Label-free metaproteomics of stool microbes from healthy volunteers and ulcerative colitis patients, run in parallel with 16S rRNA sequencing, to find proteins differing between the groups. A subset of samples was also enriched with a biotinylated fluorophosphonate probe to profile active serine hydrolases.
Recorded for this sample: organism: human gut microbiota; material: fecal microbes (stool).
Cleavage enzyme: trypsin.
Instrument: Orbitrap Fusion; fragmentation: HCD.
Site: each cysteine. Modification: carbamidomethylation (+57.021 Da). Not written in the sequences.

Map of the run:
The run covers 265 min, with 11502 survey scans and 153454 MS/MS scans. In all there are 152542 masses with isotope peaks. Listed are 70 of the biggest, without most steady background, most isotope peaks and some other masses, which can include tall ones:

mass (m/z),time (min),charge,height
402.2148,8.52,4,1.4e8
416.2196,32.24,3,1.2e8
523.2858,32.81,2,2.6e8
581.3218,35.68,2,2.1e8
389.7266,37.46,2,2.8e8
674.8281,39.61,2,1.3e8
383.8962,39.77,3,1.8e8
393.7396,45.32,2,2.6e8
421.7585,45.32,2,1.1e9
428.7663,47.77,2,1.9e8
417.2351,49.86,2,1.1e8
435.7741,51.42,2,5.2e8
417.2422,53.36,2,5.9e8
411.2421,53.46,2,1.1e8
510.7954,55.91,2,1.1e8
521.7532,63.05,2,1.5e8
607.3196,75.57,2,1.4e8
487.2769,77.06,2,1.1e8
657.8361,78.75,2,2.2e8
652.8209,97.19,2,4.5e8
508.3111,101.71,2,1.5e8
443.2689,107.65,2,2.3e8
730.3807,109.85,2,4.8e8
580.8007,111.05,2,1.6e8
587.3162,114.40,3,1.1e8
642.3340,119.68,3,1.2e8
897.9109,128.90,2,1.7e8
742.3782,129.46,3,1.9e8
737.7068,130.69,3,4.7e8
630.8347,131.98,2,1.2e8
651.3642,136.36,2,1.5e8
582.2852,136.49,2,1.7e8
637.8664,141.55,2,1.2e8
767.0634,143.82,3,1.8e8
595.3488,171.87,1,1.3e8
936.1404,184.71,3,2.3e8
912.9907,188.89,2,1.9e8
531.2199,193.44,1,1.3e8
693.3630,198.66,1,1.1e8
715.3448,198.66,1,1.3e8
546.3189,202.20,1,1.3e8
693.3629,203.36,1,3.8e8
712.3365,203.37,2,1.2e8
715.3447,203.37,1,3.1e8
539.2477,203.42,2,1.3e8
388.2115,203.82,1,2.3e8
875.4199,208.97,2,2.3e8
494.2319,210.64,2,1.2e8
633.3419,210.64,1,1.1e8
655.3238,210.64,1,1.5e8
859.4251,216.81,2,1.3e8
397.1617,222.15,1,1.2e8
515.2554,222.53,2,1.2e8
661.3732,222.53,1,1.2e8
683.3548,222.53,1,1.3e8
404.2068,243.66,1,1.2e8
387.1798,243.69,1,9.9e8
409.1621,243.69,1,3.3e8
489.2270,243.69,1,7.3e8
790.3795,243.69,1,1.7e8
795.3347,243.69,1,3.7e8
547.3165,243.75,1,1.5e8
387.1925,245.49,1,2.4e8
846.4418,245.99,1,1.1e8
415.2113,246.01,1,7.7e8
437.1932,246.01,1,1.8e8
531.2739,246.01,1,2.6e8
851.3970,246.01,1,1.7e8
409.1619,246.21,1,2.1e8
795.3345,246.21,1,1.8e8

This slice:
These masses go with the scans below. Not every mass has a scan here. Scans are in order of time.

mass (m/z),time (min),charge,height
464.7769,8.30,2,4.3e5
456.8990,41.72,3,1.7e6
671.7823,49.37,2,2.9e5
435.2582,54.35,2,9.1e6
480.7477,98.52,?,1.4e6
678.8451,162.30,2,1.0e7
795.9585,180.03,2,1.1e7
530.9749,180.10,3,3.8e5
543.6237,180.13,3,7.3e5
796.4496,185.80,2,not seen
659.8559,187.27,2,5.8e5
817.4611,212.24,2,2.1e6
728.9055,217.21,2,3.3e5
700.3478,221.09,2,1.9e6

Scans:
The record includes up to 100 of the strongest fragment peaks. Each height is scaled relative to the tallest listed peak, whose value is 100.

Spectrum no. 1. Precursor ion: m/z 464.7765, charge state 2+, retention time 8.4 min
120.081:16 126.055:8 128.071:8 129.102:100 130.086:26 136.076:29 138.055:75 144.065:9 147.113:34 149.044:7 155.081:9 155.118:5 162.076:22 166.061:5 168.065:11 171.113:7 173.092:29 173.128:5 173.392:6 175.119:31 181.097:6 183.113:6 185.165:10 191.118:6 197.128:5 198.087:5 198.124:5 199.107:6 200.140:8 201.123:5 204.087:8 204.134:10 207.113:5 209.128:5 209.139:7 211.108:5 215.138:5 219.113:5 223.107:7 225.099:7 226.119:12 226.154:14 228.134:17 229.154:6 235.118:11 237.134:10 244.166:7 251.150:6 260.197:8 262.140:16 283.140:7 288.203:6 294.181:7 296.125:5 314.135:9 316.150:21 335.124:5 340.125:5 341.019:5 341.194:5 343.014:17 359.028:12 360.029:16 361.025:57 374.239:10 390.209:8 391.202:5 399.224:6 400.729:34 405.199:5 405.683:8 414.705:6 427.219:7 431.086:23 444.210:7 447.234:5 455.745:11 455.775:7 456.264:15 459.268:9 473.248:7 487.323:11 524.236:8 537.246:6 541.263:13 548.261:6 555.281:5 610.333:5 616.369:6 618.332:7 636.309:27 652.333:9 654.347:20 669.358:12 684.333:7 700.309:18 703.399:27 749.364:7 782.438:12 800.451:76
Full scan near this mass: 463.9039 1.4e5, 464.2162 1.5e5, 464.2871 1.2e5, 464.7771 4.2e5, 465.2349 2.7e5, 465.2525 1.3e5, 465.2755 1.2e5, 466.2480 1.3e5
What each peak is:
  147.113 y1+
  260.197 y2+
  487.323 y4+
  244.166 y4++
  616.369 y5+
  703.399 y6+
  800.451 y7+
  400.729 y7++
  226.154 b2+
  669.358 b6+
  782.438 b7+
  129.102 y1-H2O+
  130.086 y1-NH3+
  209.128 b2-NH3+
  652.333 b6-NH3+
  455.775 parent-H2O++
  456.264 parent-NH3++
  296.125 int PSE-H2O
  314.135 int PSE
  444.210 int SEQV
  541.263 int PSEQV
  654.347 int PSEQVI
Ranking:
* KPSEQVIK	very high, 99%

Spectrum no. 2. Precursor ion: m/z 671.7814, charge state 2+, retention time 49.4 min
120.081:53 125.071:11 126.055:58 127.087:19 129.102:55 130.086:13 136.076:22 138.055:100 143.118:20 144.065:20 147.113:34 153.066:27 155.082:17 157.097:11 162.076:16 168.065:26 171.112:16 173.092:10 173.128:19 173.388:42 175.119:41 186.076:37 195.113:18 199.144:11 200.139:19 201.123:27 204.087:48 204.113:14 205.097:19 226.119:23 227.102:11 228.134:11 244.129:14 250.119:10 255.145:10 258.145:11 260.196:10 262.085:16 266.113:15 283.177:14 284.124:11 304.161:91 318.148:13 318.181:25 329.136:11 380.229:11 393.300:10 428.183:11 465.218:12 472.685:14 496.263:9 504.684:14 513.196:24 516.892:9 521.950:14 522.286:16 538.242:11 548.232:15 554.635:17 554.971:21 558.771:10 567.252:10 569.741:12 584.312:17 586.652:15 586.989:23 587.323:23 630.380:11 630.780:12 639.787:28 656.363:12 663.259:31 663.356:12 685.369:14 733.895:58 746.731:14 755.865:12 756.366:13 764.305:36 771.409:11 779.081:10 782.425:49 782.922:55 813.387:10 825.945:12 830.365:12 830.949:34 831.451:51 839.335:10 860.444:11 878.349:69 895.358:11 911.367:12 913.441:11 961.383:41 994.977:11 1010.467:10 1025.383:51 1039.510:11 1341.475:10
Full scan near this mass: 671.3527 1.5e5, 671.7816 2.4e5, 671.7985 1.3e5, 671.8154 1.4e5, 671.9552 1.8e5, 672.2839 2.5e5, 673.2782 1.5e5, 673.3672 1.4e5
What each peak is:
  175.119 y1+
  304.161 y2+
  548.232 y4+
  663.259 y5+
  764.305 y6+
  878.349 y7+
  1025.383 y8+
  513.196 y8++
  569.741 y9++
  205.097 b2+
  318.181 b3+
  465.218 b4+
  961.383 y8-CH4SO+
  504.684 y8-NH3++
  639.787 parent-CH4SO++
  318.148 int GIM(+15.99)
  120.081 Imm-F
Ranking:
* FGIM(+15.99)NTDEDER	very high, 99%

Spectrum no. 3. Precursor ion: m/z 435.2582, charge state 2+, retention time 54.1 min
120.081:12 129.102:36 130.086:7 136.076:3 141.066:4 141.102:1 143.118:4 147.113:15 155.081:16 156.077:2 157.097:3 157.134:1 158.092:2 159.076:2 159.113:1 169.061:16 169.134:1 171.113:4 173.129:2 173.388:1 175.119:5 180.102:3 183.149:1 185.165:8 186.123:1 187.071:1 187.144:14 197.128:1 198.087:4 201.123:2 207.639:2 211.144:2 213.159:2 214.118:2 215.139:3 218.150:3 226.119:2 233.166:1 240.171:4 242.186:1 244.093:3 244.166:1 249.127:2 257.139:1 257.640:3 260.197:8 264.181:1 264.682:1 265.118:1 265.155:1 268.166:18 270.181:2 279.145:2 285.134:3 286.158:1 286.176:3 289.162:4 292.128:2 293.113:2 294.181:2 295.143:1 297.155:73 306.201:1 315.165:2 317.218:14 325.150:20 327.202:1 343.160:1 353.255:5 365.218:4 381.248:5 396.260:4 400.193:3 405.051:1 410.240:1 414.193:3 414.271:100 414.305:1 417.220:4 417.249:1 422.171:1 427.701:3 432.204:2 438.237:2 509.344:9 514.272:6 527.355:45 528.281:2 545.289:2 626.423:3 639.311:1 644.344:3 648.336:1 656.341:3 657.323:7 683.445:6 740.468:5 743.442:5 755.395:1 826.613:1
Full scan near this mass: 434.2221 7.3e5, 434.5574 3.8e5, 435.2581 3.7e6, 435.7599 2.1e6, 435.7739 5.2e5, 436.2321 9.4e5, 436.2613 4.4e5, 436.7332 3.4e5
What each peak is:
  147.113 y1+
  260.197 y2+
  317.218 y3+
  414.271 y4+
  207.639 y4++
  527.355 y5+
  264.181 y5++
  626.423 y6+
  683.445 y7+
  740.468 y8+
  187.071 b2+
  244.093 b3+
  343.160 b4+
  129.102 y1-H2O+
  130.086 y1-NH3+
  242.186 y2-H2O+
  396.260 y4-H2O+
  169.061 b2-H2O+
  325.150 b4-H2O+
  438.237 b5-H2O+
  159.076 a2+
  315.165 a4+
  143.118 int GI-CO
  155.081 int PG
  157.097 int GV
  171.113 int GI
  183.149 int LP-CO
  185.165 int VL-CO
  211.144 int LP
  213.159 int VL
  214.118 int GGV
  268.166 int LPG
  270.181 int GVL
  327.202 int GGVL
  381.248 int LPGI
Ranking:
* EGGVLPGIK	very high, 99%

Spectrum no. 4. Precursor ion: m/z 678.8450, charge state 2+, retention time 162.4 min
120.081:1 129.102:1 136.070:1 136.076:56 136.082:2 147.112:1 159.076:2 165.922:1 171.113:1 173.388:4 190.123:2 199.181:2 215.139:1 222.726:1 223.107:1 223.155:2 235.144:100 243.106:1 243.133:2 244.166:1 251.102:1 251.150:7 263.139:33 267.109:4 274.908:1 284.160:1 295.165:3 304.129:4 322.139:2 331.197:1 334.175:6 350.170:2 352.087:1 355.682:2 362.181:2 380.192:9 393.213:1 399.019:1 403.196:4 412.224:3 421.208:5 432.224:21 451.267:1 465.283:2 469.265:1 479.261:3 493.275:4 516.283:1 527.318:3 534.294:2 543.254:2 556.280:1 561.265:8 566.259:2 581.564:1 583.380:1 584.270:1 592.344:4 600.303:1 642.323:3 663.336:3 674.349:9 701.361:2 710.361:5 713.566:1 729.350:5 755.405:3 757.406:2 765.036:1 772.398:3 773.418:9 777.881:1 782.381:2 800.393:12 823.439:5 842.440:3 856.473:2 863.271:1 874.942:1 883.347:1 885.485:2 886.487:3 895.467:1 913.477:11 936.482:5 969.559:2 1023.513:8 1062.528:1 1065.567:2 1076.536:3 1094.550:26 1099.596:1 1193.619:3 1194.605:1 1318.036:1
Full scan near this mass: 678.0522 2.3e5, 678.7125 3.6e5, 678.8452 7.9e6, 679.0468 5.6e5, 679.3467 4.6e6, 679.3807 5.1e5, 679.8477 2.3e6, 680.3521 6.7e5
What each peak is:
  295.165 y2+
  432.224 y3+
  561.265 y4+
  674.349 y5+
  773.418 y6+
  936.482 y7+
  1023.513 y8+
  1094.550 y9+
  1193.619 y10+
  263.139 b2+
  334.175 b3+
  421.208 b4+
  584.270 b5+
  1062.528 b9+
  543.254 y4-H2O+
  755.405 y6-H2O+
  1076.536 y9-H2O+
  403.196 b4-H2O+
  566.259 b5-H2O+
  235.144 a2+
  393.213 a4+
  159.076 int AS
  171.113 int VA
  215.139 int LE-CO
  223.107 int SY-CO
  223.155 int HL-CO
  243.133 int LE
  251.102 int SY
  251.150 int HL
  267.109 int EH
  304.129 int ASY-H2O
  322.139 int ASY
  350.170 int SYV
  362.181 int LEH-H2O
  380.192 int LEH
  479.261 int VLEH
  493.275 int LEHL
  136.076 Imm-Y
Ranking:
* YVASYVLEHLY	very high, 99%

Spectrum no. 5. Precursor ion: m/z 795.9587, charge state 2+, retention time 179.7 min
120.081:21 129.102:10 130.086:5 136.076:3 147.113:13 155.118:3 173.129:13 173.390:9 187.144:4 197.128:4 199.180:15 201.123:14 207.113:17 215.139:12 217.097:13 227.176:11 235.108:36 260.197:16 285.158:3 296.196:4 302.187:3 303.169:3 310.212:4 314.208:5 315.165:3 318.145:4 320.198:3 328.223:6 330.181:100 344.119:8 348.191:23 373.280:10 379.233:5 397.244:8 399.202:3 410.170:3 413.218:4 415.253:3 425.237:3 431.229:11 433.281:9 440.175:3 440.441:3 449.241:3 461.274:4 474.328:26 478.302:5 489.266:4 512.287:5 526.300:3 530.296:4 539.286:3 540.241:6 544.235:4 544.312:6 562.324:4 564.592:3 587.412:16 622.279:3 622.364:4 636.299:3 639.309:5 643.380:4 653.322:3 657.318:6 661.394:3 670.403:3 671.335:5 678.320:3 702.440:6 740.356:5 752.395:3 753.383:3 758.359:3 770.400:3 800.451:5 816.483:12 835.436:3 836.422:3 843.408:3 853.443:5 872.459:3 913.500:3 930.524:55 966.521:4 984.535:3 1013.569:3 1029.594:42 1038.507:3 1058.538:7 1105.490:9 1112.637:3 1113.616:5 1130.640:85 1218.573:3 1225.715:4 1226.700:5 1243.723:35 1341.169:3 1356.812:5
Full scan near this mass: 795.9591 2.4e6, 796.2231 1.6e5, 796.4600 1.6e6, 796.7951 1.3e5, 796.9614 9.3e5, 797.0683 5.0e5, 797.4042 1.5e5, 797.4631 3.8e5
What each peak is:
  147.113 y1+
  260.197 y2+
  373.280 y3+
  474.328 y4+
  587.412 y5+
  702.440 y6+
  816.483 y7+
  930.524 y8+
  1029.594 y9+
  1130.640 y10+
  1243.723 y11+
  622.364 y11++
  1356.812 y12+
  235.108 b2+
  348.191 b3+
  461.274 b4+
  562.324 b5+
  661.394 b6+
  129.102 y1-H2O+
  130.086 y1-NH3+
  913.500 y8-NH3+
  1112.637 y10-H2O+
  1113.616 y10-NH3+
  1225.715 y11-H2O+
  1226.700 y11-NH3+
  217.097 b2-H2O+
  330.181 b3-H2O+
  544.312 b5-H2O+
  643.380 b6-H2O+
  207.113 a2+
  320.198 a3+
  433.281 a4+
  173.129 int SI-CO
  187.144 int LT-CO
  197.128 int LT-H2O
  199.180 int IL-CO
  201.123 int SI
  215.139 int LT
  227.176 int IL
  296.196 int SIL-H2O
  310.212 int ILT-H2O
  314.208 int SIL
  315.165 int TVN
  328.223 int ILT
  344.119 int NND
  415.253 int SILT
  120.081 Imm-F
Ranking:
* FSILTVNNDITLLK	very high, 99%

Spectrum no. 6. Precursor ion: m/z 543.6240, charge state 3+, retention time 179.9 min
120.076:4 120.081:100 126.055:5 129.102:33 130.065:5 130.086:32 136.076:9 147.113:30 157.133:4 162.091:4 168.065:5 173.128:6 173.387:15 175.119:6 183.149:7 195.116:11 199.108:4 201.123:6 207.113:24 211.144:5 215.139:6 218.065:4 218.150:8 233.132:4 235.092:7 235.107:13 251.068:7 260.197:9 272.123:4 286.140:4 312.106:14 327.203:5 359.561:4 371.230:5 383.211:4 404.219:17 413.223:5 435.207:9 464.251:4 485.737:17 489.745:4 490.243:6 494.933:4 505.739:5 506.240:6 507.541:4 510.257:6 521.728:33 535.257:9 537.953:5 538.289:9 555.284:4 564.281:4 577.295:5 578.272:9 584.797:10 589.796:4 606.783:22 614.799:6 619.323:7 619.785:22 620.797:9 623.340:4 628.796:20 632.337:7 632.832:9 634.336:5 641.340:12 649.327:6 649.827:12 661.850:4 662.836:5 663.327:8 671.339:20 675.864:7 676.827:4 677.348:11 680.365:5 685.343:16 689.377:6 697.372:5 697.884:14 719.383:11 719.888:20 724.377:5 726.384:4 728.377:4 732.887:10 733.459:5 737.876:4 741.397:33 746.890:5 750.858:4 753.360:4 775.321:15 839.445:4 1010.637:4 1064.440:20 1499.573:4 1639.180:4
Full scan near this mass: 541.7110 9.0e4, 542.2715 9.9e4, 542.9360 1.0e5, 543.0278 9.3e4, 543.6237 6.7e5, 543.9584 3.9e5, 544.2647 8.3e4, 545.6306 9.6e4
What each peak is:
  147.113 y1+
  260.197 y2+
  584.797 y10++
  641.340 y11++
  697.884 y12++
  741.397 y13++
  235.107 b2+
  129.102 y1-H2O+
  130.086 y1-NH3+
  632.337 y11-H2O++
  632.832 y11-NH3++
  732.887 y13-NH3++
  207.113 a2+
  537.953 parent-NH3+++
  120.081 Imm-F
  538.289 parent-NH3+++ 13C
Ranking:
* FSILTVNNDITLLK with a calcium ion in place of two protons (+37.947 Da); the site is not settled	low, 40%
* another sequence or form	low, 60%

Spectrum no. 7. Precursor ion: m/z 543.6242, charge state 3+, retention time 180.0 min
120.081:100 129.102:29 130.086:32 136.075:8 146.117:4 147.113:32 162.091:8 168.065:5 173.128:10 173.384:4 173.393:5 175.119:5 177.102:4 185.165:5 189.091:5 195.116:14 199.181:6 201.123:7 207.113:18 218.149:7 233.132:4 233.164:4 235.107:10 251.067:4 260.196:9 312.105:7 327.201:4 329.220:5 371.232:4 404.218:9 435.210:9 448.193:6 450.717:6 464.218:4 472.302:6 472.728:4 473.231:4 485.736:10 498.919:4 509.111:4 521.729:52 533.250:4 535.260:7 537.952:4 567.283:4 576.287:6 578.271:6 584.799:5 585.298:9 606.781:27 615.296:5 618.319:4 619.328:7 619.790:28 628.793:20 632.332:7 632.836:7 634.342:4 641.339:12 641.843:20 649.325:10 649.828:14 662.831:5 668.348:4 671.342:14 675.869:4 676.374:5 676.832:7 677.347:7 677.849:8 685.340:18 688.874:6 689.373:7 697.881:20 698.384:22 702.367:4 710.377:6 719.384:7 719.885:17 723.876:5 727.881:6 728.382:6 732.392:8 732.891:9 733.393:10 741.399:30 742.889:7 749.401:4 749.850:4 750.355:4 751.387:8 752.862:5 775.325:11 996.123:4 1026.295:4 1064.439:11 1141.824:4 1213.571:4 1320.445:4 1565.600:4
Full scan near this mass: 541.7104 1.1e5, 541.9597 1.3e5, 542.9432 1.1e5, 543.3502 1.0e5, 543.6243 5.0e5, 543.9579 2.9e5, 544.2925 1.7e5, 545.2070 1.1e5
What each peak is:
  147.113 y1+
  260.196 y2+
  584.799 y10++
  641.339 y11++
  697.881 y12++
  741.399 y13++
  235.107 b2+
  129.102 y1-H2O+
  130.086 y1-NH3+
  576.287 y10-NH3++
  632.332 y11-H2O++
  688.874 y12-H2O++
  689.373 y12-NH3++
  732.392 y13-H2O++
  732.891 y13-NH3++
  207.113 a2+
  537.952 parent-NH3+++
  120.081 Imm-F
  632.836 y11-H2O++ 13C
  698.384 y12++ 13C
  733.393 y13-NH3++ 13C
Ranking:
* FSILTVNNDITLLK plus a calcium ion in place of two protons (+37.947 Da), site not determined	low, 40%
* another sequence or form	low, 60%

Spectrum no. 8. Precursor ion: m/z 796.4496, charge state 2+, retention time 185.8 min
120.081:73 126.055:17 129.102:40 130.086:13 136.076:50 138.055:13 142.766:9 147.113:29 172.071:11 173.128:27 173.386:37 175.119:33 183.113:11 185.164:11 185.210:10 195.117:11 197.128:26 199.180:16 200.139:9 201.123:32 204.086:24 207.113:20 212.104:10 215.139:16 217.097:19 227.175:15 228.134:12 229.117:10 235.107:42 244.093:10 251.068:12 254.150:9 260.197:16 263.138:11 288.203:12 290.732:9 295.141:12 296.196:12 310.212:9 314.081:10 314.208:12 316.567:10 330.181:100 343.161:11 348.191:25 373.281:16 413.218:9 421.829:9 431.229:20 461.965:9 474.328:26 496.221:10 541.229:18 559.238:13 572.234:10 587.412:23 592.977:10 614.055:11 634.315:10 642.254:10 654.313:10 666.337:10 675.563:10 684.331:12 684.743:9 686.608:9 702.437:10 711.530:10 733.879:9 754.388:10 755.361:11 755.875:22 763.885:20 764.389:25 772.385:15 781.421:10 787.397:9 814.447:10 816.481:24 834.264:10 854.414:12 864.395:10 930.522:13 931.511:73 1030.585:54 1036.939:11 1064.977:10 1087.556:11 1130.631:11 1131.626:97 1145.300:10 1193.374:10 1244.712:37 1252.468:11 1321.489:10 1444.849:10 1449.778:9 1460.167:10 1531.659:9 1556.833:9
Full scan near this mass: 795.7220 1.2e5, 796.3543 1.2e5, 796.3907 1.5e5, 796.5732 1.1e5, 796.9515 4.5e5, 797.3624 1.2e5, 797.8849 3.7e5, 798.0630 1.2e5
Against scan 5, this peptide measures about 0.98 Da heavier. Shared peaks include scan 5's b3+, y1+, y2+, y3+, y4+, y5+, y6+ and y7+. Shifted by that mass: that scan's y8+ to 931.511, y9+ to 1030.585, y10+ to 1131.626, y11+ to 1244.712.
What each peak is:
  147.113 y1+
  260.197 y2+
  373.281 y3+
  474.328 y4+
  587.412 y5+
  702.437 y6+
  816.481 y7+
  931.511 y8+
  1030.585 y9+
  1131.626 y10+
  1244.712 y11+
  235.107 b2+
  348.191 b3+
  129.102 y1-H2O+
  130.086 y1-NH3+
  217.097 b2-H2O+
  330.181 b3-H2O+
  207.113 a2+
  296.196 int SIL-H2O
  314.208 int SIL
  343.161 int NDI
  120.081 Imm-F
Ranking:
* FSILTVN(+0.98)NDITLLK	high, 95%

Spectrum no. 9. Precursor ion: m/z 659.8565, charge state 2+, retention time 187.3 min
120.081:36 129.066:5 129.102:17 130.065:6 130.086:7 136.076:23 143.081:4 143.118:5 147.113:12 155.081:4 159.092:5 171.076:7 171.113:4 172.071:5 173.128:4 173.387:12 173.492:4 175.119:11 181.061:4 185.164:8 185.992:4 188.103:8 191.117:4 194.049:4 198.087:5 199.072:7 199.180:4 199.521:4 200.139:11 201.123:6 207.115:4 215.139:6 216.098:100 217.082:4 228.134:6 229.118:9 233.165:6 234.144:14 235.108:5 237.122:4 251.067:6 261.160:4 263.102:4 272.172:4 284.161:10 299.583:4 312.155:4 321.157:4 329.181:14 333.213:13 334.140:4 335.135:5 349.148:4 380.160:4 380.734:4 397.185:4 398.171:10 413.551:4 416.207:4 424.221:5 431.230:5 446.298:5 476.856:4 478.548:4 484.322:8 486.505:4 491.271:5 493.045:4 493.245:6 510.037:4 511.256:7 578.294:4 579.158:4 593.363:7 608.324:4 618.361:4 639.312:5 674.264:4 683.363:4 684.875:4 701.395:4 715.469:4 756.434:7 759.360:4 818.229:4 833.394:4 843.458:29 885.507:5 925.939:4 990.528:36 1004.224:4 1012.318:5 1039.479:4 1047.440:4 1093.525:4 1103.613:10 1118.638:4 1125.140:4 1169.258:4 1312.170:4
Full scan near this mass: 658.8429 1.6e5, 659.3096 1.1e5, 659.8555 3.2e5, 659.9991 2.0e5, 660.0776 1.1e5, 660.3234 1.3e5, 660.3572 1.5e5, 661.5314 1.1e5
What each peak is:
  147.113 y1+
  234.144 y2+
  333.213 y3+
  446.298 y4+
  593.363 y5+
  756.434 y6+
  843.458 y7+
  990.528 y8+
  1103.613 y9+
  216.098 b2+
  329.181 b3+
  129.102 y1-H2O+
  130.086 y1-NH3+
  198.087 b2-H2O+
  199.072 b2-NH3+
  312.155 b3-NH3+
  188.103 a2+
  200.139 int NI-CO
  207.115 int FS-CO
  228.134 int NI
  233.165 int IF-CO
  235.108 int FS
  261.160 int IF
  380.160 int FSY-H2O
  398.171 int FSY
  424.221 int YFL
  511.256 int IFSY
  120.081 Imm-F
  136.076 Imm-Y
Ranking:
* TNIFSYFLVSK	very high, 99%

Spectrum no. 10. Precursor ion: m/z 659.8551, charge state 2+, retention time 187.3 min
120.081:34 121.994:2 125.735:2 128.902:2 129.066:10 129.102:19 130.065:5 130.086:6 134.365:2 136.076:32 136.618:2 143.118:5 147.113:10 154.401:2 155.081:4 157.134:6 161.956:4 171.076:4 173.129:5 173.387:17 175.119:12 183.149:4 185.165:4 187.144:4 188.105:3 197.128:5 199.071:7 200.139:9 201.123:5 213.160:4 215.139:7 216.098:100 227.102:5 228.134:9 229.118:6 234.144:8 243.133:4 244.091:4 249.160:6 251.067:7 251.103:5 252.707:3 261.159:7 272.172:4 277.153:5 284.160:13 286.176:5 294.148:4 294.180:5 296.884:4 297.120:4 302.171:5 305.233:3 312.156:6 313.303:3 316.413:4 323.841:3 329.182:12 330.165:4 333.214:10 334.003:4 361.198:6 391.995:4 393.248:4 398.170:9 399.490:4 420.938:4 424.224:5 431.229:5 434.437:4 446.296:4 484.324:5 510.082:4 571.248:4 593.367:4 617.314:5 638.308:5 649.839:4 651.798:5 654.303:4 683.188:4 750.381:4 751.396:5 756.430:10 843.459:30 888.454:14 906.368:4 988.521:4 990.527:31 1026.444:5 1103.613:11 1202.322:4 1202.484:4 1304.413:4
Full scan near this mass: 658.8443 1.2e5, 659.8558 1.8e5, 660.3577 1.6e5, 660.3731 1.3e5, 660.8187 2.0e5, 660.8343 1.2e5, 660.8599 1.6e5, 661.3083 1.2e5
Same precursor as scan 9 and at about the same time. Shared peaks include that scan's y2+, y3+, y4+, y5+, y6+, y7+, y8+ and y9+.
What each peak is:
  147.113 y1+
  234.144 y2+
  333.214 y3+
  446.296 y4+
  593.367 y5+
  756.430 y6+
  843.459 y7+
  990.527 y8+
  1103.613 y9+
  216.098 b2+
  329.182 b3+
  129.102 y1-H2O+
  130.086 y1-NH3+
  199.071 b2-NH3+
  312.156 b3-NH3+
  188.105 a2+
  185.165 int LV-CO
  200.139 int NI-CO
  213.160 int LV
  228.134 int NI
  251.103 int SY
  261.159 int IF
  398.170 int FSY
  424.224 int YFL
  120.081 Imm-F
  136.076 Imm-Y
Ranking:
* TNIFSYFLVSK	very high, 99%

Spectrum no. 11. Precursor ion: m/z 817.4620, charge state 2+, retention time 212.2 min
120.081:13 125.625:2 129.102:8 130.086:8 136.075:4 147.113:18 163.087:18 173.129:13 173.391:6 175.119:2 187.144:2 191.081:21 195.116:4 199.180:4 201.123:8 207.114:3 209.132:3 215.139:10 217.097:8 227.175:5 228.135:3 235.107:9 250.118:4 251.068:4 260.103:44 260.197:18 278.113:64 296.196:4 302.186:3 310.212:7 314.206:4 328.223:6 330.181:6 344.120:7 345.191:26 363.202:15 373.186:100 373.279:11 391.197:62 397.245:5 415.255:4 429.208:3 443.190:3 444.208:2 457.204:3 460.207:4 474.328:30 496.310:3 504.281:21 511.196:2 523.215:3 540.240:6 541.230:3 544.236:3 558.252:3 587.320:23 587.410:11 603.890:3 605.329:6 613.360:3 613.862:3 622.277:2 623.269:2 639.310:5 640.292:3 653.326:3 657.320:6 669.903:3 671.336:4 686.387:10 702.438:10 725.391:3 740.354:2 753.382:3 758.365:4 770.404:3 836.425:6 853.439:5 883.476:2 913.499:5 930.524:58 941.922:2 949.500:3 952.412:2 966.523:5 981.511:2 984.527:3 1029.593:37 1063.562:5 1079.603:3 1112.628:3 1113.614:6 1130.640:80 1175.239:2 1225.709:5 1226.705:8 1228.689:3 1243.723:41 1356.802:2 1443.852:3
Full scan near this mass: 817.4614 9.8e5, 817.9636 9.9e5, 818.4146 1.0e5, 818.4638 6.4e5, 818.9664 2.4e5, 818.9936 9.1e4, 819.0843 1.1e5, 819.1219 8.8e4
Compared with scan 5, the neutral mass is about 43.01 Da heavier. Recurring here: that scan's y4+, y5+, y6+, y8+, y9+, y10+, y11+ and y12+. Shifted by that mass: scan 5's b2+ to 278.113, b3+ to 391.197, b4+ to 504.281, b5+ to 605.329.
What each peak is:
  147.113 y1+
  260.197 y2+
  373.279 y3+
  474.328 y4+
  587.410 y5+
  702.438 y6+
  930.524 y8+
  1029.593 y9+
  1130.640 y10+
  1243.723 y11+
  1356.802 y12+
  1443.852 y13+
  191.081 b1+
  278.113 b2+
  391.197 b3+
  504.281 b4+
  605.329 b5+
  129.102 y1-H2O+
  130.086 y1-NH3+
  913.499 y8-NH3+
  1112.628 y10-H2O+
  1113.614 y10-NH3+
  1225.709 y11-H2O+
  1226.705 y11-NH3+
  613.360 y11-H2O++
  669.903 y12-H2O++
  260.103 b2-H2O+
  373.186 b3-H2O+
  587.320 b5-H2O+
  686.387 b6-H2O+
  163.087 a1+
  250.118 a2+
  363.202 a3+
  173.129 int SI-CO
  187.144 int LT-CO
  199.180 int IL-CO
  201.123 int SI
  215.139 int LT
  227.175 int IL
  296.196 int SIL-H2O
  310.212 int ILT-H2O
  314.206 int SIL
  328.223 int ILT
  344.120 int NND
  415.255 int SILT
  429.208 int TVNN
  443.190 int VNND
  444.208 int NDIT
  457.204 int NNDI
  120.081 Imm-F
  613.862 y11-H2O++ 13C
Ranking:
* (+43.01)-FSILTVNNDITLLK	high, 90%

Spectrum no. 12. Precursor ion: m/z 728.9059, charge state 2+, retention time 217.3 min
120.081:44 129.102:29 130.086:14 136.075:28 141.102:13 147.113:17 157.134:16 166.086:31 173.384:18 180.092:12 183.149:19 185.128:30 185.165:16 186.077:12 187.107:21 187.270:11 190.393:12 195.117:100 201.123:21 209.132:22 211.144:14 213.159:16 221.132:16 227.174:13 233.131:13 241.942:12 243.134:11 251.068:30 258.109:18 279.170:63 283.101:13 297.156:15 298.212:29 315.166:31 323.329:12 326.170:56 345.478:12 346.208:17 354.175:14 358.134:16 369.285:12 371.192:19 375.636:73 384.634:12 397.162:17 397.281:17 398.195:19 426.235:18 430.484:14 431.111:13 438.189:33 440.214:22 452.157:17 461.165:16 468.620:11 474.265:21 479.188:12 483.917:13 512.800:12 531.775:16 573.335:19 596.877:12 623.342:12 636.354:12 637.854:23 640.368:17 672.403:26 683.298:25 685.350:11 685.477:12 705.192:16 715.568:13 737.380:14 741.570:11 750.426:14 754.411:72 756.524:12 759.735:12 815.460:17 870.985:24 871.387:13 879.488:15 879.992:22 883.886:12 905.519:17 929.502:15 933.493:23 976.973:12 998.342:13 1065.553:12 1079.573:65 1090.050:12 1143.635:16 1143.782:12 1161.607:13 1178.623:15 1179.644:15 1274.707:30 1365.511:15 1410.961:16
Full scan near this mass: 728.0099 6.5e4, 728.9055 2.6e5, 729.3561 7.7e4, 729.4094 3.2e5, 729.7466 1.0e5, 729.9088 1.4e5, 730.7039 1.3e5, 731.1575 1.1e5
What each peak is:
  166.086 y1+
  279.170 y2+
  185.128 b2+
  298.212 b3+
  397.281 b4+
  640.368 b6+
  754.411 b7+
  1079.573 b10+
  623.342 b6-NH3+
  737.380 b7-NH3+
  1161.607 b11-NH3+
  1274.707 b12-NH3+
  157.134 a2+
  369.285 a4+
  326.170 int PLD
  358.134 int NEN
  440.214 int NPLD
  120.081 Imm-F
Ranking:
* LALVNENPLDVLF	very high, 99%

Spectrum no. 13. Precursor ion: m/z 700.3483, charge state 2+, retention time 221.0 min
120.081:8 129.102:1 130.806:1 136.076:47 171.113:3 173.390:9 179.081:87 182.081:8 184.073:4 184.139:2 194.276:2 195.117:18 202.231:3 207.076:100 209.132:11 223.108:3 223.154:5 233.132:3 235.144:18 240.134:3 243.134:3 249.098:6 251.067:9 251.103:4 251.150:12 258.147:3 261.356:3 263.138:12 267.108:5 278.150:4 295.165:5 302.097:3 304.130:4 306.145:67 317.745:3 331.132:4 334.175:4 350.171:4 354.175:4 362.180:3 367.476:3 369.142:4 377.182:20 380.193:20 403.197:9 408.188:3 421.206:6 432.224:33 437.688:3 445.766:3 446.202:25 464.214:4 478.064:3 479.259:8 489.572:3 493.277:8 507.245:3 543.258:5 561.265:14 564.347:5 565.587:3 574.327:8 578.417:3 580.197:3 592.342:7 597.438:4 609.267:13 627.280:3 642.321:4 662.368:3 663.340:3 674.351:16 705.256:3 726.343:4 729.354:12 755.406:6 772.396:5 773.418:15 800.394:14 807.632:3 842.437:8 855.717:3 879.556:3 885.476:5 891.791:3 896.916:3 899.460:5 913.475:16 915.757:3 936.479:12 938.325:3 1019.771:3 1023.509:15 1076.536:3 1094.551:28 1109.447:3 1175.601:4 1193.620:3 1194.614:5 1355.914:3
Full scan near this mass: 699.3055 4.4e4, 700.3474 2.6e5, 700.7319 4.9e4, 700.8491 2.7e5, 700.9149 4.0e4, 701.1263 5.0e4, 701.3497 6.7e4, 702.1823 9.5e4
Relative to scan 4, this peptide measures about 43.01 Da heavier. The peaks in common include that scan's y3+, y4+, y5+, y6+, y7+, y8+, y9+ and y10+. Moved by the same mass: scan 4's b2+ to 306.145, b3+ to 377.182, b4+ to 464.214, b5+ to 627.280.
What each peak is:
  182.081 y1+
  295.165 y2+
  432.224 y3+
  561.265 y4+
  674.351 y5+
  773.418 y6+
  936.479 y7+
  1023.509 y8+
  1094.551 y9+
  1193.620 y10+
  207.076 b1+
  306.145 b2+
  377.182 b3+
  464.214 b4+
  627.280 b5+
  726.343 b6+
  543.258 y4-H2O+
  755.406 y6-H2O+
  1076.536 y9-H2O+
  1175.601 y10-H2O+
  446.202 b4-H2O+
  609.267 b5-H2O+
  179.081 a1+
  278.150 a2+
  171.113 int VA
  223.108 int SY-CO
  223.154 int HL-CO
  235.144 int YV-CO
  240.134 int VAS-H2O
  243.134 int LE
  249.098 int EH-H2O
  251.103 int SY
  251.150 int HL
  258.147 int VAS
  263.138 int YV
  267.108 int EH
  350.171 int SYV
  362.180 int LEH-H2O
  380.193 int LEH
  421.206 int VASY
  479.259 int VLEH
  493.277 int LEHL
  136.076 Imm-Y
  1194.614 y10+ 13C
Ranking:
* (+43.01)-YVASYVLEHLY	high, 90%

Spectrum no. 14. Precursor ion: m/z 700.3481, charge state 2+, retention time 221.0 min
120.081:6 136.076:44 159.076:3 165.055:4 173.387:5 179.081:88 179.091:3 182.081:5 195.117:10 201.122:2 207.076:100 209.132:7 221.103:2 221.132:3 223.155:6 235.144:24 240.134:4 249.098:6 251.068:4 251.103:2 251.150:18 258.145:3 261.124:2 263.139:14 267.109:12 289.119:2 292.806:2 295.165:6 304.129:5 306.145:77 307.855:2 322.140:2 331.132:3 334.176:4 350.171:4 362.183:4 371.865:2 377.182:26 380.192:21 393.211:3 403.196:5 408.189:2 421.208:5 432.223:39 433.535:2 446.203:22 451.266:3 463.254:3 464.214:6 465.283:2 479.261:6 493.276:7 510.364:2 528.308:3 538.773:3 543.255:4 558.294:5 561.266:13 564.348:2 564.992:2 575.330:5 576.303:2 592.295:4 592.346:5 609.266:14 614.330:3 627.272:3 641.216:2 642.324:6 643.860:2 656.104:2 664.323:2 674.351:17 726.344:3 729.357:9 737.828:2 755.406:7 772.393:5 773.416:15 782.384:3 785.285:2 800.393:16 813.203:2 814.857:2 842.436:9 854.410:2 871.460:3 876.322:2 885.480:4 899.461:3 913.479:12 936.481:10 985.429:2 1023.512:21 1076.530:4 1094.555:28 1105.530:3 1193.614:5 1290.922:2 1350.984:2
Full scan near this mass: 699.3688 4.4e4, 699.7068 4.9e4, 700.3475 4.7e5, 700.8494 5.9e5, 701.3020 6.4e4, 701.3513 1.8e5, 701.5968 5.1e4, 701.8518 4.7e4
Same precursor as scan 13 and at about the same time. Shared peaks include scan 13's y3+, y4+, y5+, y6+, y7+, y8+, y9+ and y10+.
What each peak is:
  182.081 y1+
  295.165 y2+
  432.223 y3+
  561.266 y4+
  674.351 y5+
  773.416 y6+
  936.481 y7+
  1023.512 y8+
  1094.555 y9+
  1193.614 y10+
  207.076 b1+
  306.145 b2+
  377.182 b3+
  464.214 b4+
  627.272 b5+
  726.344 b6+
  1105.530 b9+
  543.255 y4-H2O+
  755.406 y6-H2O+
  538.773 y9-H2O++
  446.203 b4-H2O+
  609.266 b5-H2O+
  179.081 a1+
  159.076 int AS
  223.155 int HL-CO
  235.144 int YV-CO
  240.134 int VAS-H2O
  249.098 int EH-H2O
  251.103 int SY
  251.150 int HL
  258.145 int VAS
  263.139 int YV
  267.109 int EH
  304.129 int ASY-H2O
  322.140 int ASY
  350.171 int SYV
  362.183 int LEH-H2O
  380.192 int LEH
  421.208 int VASY
  463.254 int SYVL
  479.261 int VLEH
  493.276 int LEHL
  136.076 Imm-Y
Ranking:
* (+43.01)-YVASYVLEHLY	high, 90%

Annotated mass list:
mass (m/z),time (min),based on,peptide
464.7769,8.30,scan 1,KPSEQVIK
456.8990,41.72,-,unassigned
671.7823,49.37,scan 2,FGIM(+15.99)NTDEDER
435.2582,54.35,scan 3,EGGVLPGIK
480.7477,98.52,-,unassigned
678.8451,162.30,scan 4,YVASYVLEHLY
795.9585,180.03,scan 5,FSILTVNNDITLLK
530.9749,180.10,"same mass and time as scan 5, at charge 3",FSILTVNNDITLLK
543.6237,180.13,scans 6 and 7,"FSILTVNNDITLLK plus a calcium ion in place of two protons (+37.947 Da), site not determined (only a guess)"
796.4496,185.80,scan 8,FSILTVN(+0.98)NDITLLK
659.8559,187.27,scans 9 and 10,TNIFSYFLVSK
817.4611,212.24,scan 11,(+43.01)-FSILTVNNDITLLK
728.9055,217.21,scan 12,LALVNENPLDVLF
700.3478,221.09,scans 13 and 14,(+43.01)-YVASYVLEHLY